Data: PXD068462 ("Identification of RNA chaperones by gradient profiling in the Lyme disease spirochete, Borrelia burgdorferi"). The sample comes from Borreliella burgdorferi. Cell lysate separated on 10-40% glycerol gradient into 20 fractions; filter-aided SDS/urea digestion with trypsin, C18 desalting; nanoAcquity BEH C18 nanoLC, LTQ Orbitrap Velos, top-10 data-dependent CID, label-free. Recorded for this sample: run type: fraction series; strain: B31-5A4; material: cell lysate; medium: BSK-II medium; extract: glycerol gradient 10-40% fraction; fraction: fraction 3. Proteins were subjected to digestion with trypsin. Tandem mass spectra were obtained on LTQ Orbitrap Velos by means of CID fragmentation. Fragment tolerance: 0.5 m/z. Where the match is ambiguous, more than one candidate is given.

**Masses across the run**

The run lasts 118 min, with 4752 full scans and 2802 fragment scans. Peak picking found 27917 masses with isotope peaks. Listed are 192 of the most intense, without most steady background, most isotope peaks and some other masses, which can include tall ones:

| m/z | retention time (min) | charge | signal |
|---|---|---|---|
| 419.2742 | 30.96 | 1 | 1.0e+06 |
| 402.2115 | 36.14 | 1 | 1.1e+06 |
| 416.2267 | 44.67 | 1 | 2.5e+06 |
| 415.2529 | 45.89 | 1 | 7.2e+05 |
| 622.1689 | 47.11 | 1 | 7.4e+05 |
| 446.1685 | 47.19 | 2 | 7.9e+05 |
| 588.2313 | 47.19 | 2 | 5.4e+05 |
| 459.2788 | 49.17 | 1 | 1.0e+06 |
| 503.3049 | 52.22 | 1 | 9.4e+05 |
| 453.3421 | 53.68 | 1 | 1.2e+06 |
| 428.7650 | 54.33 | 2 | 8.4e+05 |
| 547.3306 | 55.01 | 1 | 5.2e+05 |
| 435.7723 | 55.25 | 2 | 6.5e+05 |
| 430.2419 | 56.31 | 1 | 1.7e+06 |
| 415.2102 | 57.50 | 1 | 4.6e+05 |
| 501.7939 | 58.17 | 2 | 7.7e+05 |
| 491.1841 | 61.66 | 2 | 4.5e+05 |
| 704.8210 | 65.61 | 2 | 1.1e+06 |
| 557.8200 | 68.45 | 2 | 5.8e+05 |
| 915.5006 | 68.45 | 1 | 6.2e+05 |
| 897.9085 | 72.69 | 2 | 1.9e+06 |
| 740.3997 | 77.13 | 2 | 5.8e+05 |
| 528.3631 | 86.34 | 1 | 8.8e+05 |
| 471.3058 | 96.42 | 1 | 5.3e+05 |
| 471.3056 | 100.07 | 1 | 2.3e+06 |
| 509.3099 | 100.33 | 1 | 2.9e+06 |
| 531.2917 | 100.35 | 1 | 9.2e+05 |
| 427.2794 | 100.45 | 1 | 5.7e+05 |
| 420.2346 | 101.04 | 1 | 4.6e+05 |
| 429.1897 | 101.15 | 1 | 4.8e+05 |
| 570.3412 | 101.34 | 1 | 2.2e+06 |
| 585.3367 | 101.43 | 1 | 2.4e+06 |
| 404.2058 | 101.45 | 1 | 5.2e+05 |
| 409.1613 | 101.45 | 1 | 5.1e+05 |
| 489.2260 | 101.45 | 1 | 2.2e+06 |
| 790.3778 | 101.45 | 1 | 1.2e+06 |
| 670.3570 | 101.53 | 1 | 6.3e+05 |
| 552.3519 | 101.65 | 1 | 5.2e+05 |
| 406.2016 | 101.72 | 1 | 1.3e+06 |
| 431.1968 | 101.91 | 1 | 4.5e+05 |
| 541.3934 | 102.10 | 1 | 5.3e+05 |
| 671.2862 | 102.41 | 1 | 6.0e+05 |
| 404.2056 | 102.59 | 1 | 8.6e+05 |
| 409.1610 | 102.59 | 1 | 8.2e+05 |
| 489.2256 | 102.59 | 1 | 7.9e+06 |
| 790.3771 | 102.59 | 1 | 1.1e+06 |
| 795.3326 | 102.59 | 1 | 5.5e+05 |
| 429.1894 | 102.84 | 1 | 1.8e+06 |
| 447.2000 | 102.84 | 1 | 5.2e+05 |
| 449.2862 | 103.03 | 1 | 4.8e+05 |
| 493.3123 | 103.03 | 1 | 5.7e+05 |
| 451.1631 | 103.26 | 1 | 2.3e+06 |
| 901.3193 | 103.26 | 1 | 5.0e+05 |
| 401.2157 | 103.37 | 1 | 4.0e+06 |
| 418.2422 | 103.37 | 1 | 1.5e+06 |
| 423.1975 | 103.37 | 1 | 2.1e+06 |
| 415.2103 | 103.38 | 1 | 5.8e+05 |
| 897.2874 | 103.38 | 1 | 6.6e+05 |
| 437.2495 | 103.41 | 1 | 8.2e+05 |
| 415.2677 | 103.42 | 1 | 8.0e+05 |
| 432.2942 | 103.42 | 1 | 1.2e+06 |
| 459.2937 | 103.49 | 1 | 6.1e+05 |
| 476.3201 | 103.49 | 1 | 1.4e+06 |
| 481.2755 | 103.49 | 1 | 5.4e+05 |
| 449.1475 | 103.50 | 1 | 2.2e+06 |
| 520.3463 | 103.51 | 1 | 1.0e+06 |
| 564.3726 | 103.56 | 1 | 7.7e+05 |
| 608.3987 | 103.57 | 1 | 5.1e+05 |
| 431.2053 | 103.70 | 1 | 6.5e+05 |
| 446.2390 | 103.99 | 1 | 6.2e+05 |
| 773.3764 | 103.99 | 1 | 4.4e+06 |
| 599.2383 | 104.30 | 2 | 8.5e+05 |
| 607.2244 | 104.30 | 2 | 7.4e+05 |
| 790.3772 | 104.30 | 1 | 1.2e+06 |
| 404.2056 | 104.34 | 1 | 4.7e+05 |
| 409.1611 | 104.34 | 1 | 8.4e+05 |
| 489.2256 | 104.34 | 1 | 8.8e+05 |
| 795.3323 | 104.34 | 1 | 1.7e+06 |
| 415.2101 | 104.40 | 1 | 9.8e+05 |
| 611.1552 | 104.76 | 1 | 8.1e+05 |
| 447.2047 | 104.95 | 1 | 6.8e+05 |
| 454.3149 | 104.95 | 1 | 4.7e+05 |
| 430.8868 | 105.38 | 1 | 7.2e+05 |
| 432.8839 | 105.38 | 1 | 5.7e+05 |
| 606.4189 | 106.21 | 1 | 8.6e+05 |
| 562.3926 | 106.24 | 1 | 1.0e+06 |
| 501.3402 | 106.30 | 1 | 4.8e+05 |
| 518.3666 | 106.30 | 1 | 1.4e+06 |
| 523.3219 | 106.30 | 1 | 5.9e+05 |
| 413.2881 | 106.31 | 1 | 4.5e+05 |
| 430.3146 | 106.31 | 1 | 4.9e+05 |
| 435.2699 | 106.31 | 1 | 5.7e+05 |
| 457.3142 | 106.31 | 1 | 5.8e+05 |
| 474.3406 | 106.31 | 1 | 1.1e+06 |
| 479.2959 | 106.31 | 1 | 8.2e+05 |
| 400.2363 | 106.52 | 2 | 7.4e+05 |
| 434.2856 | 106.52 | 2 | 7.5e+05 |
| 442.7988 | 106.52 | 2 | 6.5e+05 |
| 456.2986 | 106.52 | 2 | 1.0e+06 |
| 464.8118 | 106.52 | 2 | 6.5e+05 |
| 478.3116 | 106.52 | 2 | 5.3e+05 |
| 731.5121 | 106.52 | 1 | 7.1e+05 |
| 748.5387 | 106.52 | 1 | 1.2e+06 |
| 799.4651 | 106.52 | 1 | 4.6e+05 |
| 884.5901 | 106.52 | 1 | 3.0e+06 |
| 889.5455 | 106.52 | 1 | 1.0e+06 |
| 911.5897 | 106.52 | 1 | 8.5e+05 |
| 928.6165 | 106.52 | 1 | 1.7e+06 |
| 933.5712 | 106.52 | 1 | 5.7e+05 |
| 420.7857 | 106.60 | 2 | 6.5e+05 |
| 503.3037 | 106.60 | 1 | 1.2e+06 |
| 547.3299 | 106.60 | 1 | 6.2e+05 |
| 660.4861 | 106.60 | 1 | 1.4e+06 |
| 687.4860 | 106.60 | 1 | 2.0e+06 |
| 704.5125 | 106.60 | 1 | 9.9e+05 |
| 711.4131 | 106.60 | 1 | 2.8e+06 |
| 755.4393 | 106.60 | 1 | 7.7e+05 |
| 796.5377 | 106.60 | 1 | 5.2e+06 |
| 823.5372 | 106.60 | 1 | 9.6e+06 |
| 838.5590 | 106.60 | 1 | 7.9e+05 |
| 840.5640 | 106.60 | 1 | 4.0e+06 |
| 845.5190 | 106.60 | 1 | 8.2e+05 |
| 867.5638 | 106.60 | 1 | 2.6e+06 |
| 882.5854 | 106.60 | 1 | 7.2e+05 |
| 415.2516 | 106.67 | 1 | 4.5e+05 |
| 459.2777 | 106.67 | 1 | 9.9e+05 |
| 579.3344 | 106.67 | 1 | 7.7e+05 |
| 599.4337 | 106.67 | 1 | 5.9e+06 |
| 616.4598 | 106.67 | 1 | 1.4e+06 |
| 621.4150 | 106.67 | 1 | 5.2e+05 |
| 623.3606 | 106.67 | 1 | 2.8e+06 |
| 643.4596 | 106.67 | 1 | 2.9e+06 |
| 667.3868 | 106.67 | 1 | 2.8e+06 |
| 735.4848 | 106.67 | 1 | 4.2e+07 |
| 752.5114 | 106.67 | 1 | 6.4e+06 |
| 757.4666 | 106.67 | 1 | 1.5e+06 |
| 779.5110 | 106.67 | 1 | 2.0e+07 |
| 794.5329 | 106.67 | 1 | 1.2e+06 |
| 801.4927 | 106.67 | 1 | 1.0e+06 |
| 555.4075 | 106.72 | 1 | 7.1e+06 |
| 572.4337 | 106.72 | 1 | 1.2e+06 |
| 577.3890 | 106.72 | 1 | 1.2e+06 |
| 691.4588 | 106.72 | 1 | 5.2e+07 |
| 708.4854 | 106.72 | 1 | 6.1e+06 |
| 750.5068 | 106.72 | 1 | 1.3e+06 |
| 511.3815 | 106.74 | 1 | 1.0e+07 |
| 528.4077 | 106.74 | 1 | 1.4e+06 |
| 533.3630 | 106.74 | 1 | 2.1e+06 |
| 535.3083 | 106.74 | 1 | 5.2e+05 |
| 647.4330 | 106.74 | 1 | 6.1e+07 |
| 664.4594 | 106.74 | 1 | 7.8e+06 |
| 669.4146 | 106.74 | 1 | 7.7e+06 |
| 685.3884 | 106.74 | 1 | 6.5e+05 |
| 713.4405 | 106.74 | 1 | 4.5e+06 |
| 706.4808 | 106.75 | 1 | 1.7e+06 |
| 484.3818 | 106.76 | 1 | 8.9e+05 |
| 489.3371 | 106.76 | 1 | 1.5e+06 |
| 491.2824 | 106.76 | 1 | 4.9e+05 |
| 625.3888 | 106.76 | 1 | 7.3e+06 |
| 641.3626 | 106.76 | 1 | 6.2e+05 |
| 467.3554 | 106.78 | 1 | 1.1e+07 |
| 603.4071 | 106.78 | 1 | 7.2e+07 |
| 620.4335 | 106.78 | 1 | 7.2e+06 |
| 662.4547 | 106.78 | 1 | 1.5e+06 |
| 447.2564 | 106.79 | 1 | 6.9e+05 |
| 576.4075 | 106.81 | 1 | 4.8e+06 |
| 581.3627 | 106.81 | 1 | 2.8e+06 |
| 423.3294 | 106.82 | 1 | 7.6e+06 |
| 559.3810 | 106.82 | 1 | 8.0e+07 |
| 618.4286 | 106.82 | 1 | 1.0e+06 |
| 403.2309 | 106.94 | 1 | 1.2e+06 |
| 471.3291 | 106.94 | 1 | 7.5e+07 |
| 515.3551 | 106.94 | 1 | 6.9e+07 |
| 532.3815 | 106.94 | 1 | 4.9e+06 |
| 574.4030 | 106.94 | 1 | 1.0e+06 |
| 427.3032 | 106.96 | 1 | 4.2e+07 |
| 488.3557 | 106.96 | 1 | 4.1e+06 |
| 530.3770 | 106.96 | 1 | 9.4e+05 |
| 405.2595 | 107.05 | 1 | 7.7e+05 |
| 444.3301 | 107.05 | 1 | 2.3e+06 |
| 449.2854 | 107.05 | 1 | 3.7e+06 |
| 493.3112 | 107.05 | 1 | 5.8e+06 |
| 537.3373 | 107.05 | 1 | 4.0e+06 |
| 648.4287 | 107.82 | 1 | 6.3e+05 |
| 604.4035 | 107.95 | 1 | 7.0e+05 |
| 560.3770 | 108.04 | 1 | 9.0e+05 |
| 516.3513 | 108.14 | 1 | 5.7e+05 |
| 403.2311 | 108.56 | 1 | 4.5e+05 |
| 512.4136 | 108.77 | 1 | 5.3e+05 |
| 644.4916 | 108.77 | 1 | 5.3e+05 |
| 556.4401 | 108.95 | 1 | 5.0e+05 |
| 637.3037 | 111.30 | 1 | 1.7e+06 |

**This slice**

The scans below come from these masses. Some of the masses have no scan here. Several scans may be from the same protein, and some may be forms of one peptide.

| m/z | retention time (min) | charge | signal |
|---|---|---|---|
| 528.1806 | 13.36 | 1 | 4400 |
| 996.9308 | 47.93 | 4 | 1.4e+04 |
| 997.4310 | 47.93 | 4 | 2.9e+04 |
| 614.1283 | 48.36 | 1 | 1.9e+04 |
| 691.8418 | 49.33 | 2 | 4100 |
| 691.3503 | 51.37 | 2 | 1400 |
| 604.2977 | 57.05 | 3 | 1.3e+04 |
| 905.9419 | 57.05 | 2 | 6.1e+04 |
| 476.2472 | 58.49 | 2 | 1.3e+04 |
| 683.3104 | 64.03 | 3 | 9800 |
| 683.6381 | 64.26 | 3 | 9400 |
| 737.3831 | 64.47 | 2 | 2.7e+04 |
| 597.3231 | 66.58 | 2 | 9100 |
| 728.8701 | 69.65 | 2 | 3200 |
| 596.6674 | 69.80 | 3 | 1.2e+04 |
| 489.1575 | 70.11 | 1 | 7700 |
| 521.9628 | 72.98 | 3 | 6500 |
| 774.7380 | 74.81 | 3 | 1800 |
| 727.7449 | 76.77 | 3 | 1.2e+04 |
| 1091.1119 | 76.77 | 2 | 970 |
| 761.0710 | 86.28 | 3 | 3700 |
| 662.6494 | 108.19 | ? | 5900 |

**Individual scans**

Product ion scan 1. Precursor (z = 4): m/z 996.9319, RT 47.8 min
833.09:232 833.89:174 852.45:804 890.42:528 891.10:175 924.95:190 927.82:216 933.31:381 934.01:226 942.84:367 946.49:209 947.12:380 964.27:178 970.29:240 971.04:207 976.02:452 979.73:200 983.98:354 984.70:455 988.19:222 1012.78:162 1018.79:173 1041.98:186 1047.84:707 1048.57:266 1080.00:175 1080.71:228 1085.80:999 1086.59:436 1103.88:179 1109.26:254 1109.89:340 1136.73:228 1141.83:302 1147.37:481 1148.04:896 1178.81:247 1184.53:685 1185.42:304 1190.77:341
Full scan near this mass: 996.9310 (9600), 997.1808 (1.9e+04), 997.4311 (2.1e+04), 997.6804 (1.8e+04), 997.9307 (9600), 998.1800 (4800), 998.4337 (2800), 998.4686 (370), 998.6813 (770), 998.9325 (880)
Top candidate: DSSQQNANSQQENGPQSNTSEEGKEADYEVVDEDKK, 90%
What each peak is:
1136.73: y20²⁺
933.31: y25³⁺
976.02: y26³⁺
1085.80: y29³⁺
1147.37: y31³⁺

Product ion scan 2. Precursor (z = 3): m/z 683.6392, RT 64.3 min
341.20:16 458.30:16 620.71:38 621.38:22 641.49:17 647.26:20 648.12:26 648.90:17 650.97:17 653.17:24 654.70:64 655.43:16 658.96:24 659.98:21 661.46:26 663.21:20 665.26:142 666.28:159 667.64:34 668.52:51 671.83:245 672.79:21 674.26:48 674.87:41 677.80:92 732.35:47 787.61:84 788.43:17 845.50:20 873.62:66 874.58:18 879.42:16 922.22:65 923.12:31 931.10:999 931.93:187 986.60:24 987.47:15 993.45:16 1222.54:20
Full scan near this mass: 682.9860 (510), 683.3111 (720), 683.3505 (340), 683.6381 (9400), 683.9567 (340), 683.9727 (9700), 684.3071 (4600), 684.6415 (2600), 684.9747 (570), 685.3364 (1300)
Top candidate: STN(+0.98)GDTHLGGDNFDDEIIK, 85%
What each peak is:
732.35: y6
1222.54: y11
668.52: y12²⁺
787.61: y14²⁺
873.62: y16²⁺
931.10: y17²⁺
654.70: y18³⁺
677.80: parent-H2O³⁺

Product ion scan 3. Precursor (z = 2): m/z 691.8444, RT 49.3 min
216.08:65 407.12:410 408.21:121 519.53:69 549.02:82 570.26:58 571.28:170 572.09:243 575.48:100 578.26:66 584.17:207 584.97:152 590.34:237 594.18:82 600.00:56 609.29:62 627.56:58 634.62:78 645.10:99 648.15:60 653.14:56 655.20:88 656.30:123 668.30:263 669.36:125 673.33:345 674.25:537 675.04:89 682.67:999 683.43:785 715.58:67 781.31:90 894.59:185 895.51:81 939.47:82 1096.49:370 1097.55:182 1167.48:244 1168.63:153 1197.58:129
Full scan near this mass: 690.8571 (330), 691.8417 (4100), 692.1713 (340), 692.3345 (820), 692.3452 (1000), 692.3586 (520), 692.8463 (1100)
Top candidate: NTAN(+0.98)SLIYQTEK, 95%
What each peak is:
668.30: y5
781.31: y6
894.59: y7
1096.49: y9
549.02: y9²⁺
1167.48: y10
634.62: y11²⁺
216.08: b2
575.48: y10-H2O²⁺
584.17: b6-H2O or y10²⁺
682.67: parent-H2O²⁺
669.36: y5 M+1
895.51: y7 M+1
1097.55: y9 M+1
1168.63: y10 M+1

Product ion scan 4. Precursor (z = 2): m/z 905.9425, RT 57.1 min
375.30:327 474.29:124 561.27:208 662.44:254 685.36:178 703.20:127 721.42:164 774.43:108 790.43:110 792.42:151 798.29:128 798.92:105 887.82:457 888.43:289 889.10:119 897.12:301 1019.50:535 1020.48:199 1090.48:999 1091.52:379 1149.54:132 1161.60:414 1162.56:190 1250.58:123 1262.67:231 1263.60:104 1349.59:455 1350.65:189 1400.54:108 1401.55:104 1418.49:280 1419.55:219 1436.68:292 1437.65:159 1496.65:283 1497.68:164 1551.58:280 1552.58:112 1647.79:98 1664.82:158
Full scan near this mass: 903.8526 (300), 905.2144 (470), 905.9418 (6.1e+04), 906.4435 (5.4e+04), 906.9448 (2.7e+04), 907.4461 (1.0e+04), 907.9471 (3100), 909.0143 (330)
Top candidate: SQVFSTAADNQTSVDIK, 99%
What each peak is:
375.30: y3
474.29: y4
561.27: y5
662.44: y6
790.43: y7
1019.50: y9
1090.48: y10
1161.60: y11
1262.67: y12
1349.59: y13
1496.65: y14
798.29: y15²⁺
721.42: b7
792.42: b8
1149.54: b11
1250.58: b12
1436.68: b14
1551.58: b15
1664.82: b16
703.20: b7-H2O
774.43: b8-H2O
1647.79: b16-NH3
897.12: parent-H2O²⁺
1020.48: y9 M+1
1091.52: y10 M+1
1162.56: y11 M+1
1263.60: y12 M+1
1350.65: y13 M+1
1437.65: b14 M+1
1497.68: y14 M+1
1552.58: b15 M+1

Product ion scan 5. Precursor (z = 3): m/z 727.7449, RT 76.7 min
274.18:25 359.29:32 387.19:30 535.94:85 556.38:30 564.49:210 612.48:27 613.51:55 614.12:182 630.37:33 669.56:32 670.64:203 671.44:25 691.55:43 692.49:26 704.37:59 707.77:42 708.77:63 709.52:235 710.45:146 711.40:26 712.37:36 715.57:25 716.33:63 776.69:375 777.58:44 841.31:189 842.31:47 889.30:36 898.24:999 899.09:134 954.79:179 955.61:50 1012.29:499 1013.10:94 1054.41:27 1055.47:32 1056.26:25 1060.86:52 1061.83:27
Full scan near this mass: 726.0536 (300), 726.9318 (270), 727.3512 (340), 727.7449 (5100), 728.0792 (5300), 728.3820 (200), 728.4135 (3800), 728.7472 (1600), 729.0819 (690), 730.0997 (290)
Top candidate: ASDINEVILVGGSTRIPAIQK, 99%
What each peak is:
669.56: y6
535.94: y10²⁺
564.49: y11²⁺
614.12: y12²⁺
670.64: y13²⁺
776.69: y15²⁺
841.31: y16²⁺
898.24: y17²⁺
954.79: y18²⁺
1012.29: y19²⁺
274.18: b3
387.19: b4
630.37: b6
1054.41: b10
712.37: b7-NH3

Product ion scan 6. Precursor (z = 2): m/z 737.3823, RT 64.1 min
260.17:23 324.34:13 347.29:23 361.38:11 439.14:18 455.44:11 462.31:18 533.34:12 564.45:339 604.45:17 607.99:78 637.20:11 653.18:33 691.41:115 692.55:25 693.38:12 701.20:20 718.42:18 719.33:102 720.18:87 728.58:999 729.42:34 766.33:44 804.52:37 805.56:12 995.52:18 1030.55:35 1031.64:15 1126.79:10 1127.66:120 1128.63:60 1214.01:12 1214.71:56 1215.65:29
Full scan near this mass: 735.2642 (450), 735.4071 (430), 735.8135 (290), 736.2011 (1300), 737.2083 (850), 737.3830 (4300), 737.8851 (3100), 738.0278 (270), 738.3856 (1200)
Top candidate: QMSPPEISAATLTK, 99%
What each peak is:
462.31: y4
533.34: y5
691.41: y7
804.52: y8
1030.55: y10
1127.66: y11
564.45: y11²⁺
1214.71: y12
607.99: y12²⁺
260.17: b2
347.29: b3
653.18: b6-NH3
766.33: b7-NH3
995.52: b10-NH3
728.58: parent-H2O²⁺
692.55: y7 M+1
805.56: y8 M+1
1031.64: y10 M+1
1128.63: y11 M+1
1215.65: y12 M+1

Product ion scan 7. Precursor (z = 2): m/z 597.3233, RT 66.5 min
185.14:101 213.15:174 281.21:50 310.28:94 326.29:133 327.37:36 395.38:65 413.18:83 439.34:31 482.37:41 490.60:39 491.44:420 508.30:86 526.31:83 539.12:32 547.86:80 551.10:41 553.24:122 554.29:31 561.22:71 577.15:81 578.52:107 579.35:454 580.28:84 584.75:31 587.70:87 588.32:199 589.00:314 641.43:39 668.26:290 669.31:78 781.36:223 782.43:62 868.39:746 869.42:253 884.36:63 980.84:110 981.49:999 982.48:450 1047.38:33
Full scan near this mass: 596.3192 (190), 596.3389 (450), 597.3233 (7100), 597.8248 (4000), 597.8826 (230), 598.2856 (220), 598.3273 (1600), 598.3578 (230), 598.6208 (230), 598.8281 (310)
Top candidate: VLLSLDNEYK, 99%
What each peak is:
310.28: y2
439.34: y3
553.24: y4
668.26: y5
781.36: y6
868.39: y7
981.49: y8
491.44: y8²⁺
547.86: y9²⁺
213.15: b2
326.29: b3
413.18: b4
526.31: b5
641.43: b6
884.36: b8
1047.38: b9
482.37: y8-H2O²⁺
395.38: b4-H2O
508.30: b5-H2O
185.14: a2
588.32: parent-H2O²⁺
554.29: y4 M+1
669.31: y5 M+1
782.43: y6 M+1
869.42: y7 M+1
982.48: y8 M+1

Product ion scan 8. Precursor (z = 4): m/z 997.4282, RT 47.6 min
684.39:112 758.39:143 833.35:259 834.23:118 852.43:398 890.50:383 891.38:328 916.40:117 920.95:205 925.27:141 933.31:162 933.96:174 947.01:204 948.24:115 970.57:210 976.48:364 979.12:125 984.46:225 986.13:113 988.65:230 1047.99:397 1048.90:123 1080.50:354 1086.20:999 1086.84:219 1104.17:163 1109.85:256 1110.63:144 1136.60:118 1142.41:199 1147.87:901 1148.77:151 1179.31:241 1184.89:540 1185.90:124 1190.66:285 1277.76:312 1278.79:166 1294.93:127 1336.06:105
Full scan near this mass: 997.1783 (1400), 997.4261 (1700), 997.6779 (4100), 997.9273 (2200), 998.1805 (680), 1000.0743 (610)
Top candidate: DSSQQNANSQQEN(+0.98)GPQSNTSEEGKEADYEVVDEDKK with an M+1 precursor, 35%; or DSSQQN(+0.98)ANSQQENGPQSNTSEEGKEADYEVVDEDKK with an M+1 precursor, 10%; or DSSQQNAN(+0.98)SQQENGPQSNTSEEGKEADYEVVDEDKK with an M+1 precursor, 10%
What each peak is (top candidate):
1136.60: y20²⁺
833.35: y22³⁺
1277.76: y23²⁺
852.43: y23³⁺
890.50: y24³⁺
976.48: y26³⁺
1047.99: y28³⁺
1086.20: y29³⁺
1147.87: y31³⁺

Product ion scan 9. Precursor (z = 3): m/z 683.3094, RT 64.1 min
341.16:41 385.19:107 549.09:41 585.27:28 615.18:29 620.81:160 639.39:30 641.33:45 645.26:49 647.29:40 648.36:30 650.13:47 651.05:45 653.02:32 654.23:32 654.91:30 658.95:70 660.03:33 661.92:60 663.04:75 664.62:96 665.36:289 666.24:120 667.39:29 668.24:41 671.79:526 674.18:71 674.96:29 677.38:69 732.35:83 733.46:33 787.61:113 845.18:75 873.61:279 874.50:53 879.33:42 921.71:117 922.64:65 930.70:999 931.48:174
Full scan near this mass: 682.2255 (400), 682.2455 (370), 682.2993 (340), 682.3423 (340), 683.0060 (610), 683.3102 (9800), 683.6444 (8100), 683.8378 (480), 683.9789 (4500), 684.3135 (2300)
Relative to scan 2, this peptide measures about 0.99 Da lighter. Shared peaks include that scan's y6, y12²⁺, y14²⁺, y16²⁺ and y17²⁺.
Top candidate: STNGDTHLGGDNFDDEIIK, 90%
What each peak is:
732.35: y6
879.33: y7
668.24: y12²⁺
787.61: y14²⁺
845.18: y15²⁺
873.61: y16²⁺
930.70: y17²⁺
620.81: y17³⁺
585.27: b12²⁺
658.95: b13²⁺
733.46: y6 M+1

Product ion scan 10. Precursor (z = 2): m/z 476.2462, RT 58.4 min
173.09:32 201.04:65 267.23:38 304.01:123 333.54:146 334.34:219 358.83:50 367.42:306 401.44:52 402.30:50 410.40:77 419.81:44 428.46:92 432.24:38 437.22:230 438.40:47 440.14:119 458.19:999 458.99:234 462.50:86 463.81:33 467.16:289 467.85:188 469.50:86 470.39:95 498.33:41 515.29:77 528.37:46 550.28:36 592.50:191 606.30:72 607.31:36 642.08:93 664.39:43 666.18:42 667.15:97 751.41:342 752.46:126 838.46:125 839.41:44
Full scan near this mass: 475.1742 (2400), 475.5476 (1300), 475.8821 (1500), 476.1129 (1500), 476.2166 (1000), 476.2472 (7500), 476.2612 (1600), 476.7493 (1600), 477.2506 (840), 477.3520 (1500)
Top candidate: ISSNIFDR, 99%
What each peak is:
437.22: y3
550.28: y4
664.39: y5
751.41: y6
838.46: y7
419.81: y7²⁺
201.04: b2
515.29: b5
367.42: y6-H2O²⁺
498.33: b5-NH3
173.09: a2
467.16: parent-H2O²⁺
438.40: y3 M+1
752.46: y6 M+1
839.41: y7 M+1

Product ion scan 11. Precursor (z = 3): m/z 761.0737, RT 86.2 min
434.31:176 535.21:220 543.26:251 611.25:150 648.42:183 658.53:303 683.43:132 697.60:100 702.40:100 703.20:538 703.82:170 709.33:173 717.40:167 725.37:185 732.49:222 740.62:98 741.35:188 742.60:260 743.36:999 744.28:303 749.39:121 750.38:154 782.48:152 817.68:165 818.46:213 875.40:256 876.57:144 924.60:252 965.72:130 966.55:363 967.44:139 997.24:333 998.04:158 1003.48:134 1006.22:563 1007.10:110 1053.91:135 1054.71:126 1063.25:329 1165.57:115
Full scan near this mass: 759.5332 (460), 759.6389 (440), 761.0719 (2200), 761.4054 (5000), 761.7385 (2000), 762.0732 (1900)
Top candidate: GVNPDEAVAIGAAIQGGILTGETK, 99%
What each peak is:
434.31: y4
535.21: y5
648.42: y6
818.46: y8
875.40: y9
1003.48: y10
658.53: y14²⁺
750.38: y16²⁺
1006.22: y21²⁺
1063.25: y22²⁺
683.43: b7
782.48: b8
966.55: b10
1165.57: b13
703.82: b15²⁺
732.49: b16²⁺
817.68: b18²⁺
924.60: b20²⁺
997.24: y21-H2O²⁺
876.57: y9 M+1
967.44: b10 M+1

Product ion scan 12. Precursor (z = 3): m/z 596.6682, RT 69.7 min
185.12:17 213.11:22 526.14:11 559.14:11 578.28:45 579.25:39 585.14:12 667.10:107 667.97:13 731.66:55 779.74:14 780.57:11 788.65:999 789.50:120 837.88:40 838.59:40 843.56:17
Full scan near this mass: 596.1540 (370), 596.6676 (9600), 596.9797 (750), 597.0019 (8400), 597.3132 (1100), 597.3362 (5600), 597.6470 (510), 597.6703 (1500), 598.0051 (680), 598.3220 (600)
Top candidate: IVNEPTAAALAYGIEKK, 90%
What each peak is:
667.10: y13²⁺
731.66: y14²⁺
788.65: y15²⁺
837.88: y16²⁺
213.11: b2

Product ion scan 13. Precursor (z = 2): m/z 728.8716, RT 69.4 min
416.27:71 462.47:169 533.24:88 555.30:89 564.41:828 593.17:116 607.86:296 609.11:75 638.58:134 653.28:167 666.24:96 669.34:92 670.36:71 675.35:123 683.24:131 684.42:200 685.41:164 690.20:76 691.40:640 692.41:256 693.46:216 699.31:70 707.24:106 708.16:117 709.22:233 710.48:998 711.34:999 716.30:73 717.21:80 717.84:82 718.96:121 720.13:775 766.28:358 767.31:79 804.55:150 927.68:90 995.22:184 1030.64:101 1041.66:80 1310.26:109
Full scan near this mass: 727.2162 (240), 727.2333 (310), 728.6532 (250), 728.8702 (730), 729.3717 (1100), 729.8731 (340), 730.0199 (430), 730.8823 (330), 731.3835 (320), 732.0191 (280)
Against scan 6, the neutral mass is about 17.02 Da lighter. The peaks in common include scan 6's y4, y5, y7, y8, y10, y11²⁺ and y12²⁺.
Top candidate: (-17.03)-QMSPPEISAATLTK, 99%
What each peak is:
462.47: y4
533.24: y5
691.40: y7
804.55: y8
1030.64: y10
564.41: y11²⁺
607.86: y12²⁺
653.28: b6
766.28: b7
995.22: b10
720.13: parent-H2O²⁺
692.41: y7 M+1
767.31: b7 M+1

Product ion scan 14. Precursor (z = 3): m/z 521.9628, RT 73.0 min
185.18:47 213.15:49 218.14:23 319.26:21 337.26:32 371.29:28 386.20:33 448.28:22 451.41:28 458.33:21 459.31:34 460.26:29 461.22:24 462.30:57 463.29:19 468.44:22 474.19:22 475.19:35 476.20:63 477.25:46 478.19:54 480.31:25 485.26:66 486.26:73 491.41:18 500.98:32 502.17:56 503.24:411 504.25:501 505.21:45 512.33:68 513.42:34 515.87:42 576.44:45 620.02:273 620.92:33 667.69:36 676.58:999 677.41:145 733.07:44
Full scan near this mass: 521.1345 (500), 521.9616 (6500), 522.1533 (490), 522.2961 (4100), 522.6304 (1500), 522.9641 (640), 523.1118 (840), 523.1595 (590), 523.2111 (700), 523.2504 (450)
Against scan 7, this peptide measures about 370.23 Da heavier. Recurring here: that scan's b2. Shifted by that mass, divided by the ion's charge: scan 7's y8²⁺ to 676.58 (y11²⁺ here), y9²⁺ to 733.07 (y12²⁺ here).
Top candidate: VLLSLDNEYKTLR, 90%
What each peak is:
462.30: y7²⁺
576.44: y9²⁺
620.02: y10²⁺
676.58: y11²⁺
733.07: y12²⁺
213.15: b2
371.29: y3-H2O
185.18: a2

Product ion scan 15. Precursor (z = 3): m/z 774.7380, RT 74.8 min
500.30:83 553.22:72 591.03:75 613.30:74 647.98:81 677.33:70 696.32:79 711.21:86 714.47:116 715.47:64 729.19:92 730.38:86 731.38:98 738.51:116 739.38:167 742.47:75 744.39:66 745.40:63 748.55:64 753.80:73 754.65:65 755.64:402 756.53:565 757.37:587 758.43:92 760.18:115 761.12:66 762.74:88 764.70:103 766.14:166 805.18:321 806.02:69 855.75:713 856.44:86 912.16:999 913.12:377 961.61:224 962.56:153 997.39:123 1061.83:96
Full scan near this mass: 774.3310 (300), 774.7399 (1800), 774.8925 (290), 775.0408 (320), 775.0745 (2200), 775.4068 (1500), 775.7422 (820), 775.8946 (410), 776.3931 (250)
Top candidate: VTEAVITVPAYFNDAQRQATK, 90%
What each peak is:
731.38: y6
755.64: y13²⁺
805.18: y14²⁺
855.75: y15²⁺
912.16: y16²⁺
961.61: y17²⁺
997.39: y18²⁺
1061.83: y19²⁺
500.30: b5
613.30: b6
714.47: b7
696.32: b7-H2O
715.47: b7 M+1

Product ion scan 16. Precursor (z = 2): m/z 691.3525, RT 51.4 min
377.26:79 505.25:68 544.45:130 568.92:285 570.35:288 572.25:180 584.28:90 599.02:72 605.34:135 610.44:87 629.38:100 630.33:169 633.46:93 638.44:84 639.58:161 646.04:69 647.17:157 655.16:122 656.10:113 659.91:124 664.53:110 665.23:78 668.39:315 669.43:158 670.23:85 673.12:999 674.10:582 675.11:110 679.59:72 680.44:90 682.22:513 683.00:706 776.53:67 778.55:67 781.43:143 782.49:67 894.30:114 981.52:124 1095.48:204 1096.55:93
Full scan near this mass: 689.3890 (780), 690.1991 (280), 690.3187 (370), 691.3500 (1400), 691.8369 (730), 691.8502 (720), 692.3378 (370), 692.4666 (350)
Against scan 3, this peptide measures about 0.98 Da lighter. The peaks in common include that scan's y5, y6 and y7.
Top candidate: NTANSLIYQTEK, 99%
What each peak is:
377.26: y3
505.25: y4
668.39: y5
781.43: y6
894.30: y7
981.52: y8
1095.48: y9
584.28: b6-NH3 or y10²⁺
682.22: parent-H2O²⁺
669.43: y5 M+1
782.49: y6 M+1
1096.55: y9 M+1

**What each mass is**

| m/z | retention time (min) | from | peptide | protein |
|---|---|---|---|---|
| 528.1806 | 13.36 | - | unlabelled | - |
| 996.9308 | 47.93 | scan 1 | DSSQQNANSQQENGPQSNTSEEGKEADYEVVDEDKK | dnaK |
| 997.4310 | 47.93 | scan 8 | DSSQQNANSQQEN(+0.98)GPQSNTSEEGKEADYEVVDEDKK with an M+1 precursor (only a guess) | dnaK, if the peptide is right |
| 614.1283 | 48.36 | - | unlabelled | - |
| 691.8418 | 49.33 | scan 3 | NTAN(+0.98)SLIYQTEK | dnaK |
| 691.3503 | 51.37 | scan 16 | NTANSLIYQTEK | dnaK |
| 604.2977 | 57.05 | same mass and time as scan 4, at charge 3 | SQVFSTAADNQTSVDIK | dnaK |
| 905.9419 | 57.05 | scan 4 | SQVFSTAADNQTSVDIK | dnaK |
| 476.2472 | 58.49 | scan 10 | ISSNIFDR | frr |
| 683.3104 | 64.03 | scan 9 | STNGDTHLGGDNFDDEIIK | dnaK |
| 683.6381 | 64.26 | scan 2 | STN(+0.98)GDTHLGGDNFDDEIIK | dnaK |
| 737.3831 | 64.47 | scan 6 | QMSPPEISAATLTK | dnaK |
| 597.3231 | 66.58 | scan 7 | VLLSLDNEYK | frr |
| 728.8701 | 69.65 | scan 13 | (-17.03)-QMSPPEISAATLTK | dnaK |
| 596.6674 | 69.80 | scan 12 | IVNEPTAAALAYGIEKK | dnaK |
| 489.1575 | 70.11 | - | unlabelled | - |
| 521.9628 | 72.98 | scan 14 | VLLSLDNEYKTLR | frr |
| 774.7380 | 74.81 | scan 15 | VTEAVITVPAYFNDAQRQATK | dnaK |
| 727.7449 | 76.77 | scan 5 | ASDINEVILVGGSTRIPAIQK | dnaK |
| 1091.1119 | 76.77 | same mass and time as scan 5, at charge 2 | ASDINEVILVGGSTRIPAIQK | dnaK |
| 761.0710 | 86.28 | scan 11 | GVNPDEAVAIGAAIQGGILTGETK | dnaK |
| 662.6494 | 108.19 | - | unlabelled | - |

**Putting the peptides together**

- Scans 1, 2, 3, 4, 5, 6, 9, 11, 12, 13, 15 and 16: 9 peptides of Chaperone protein DnaK (dnaK, P0C922). These scans cover residues 109-122, 135-155, 168-184, 215-233, 326-346, 359-382, 418-434, 532-543 and 600-635 of its 635 residues. Scan 8 may belong here too.
- Scans 7, 10 and 14: 3 peptides of Ribosome-recycling factor (frr, O51147). These scans cover residues 15-27 and 31-38 of its 184 residues.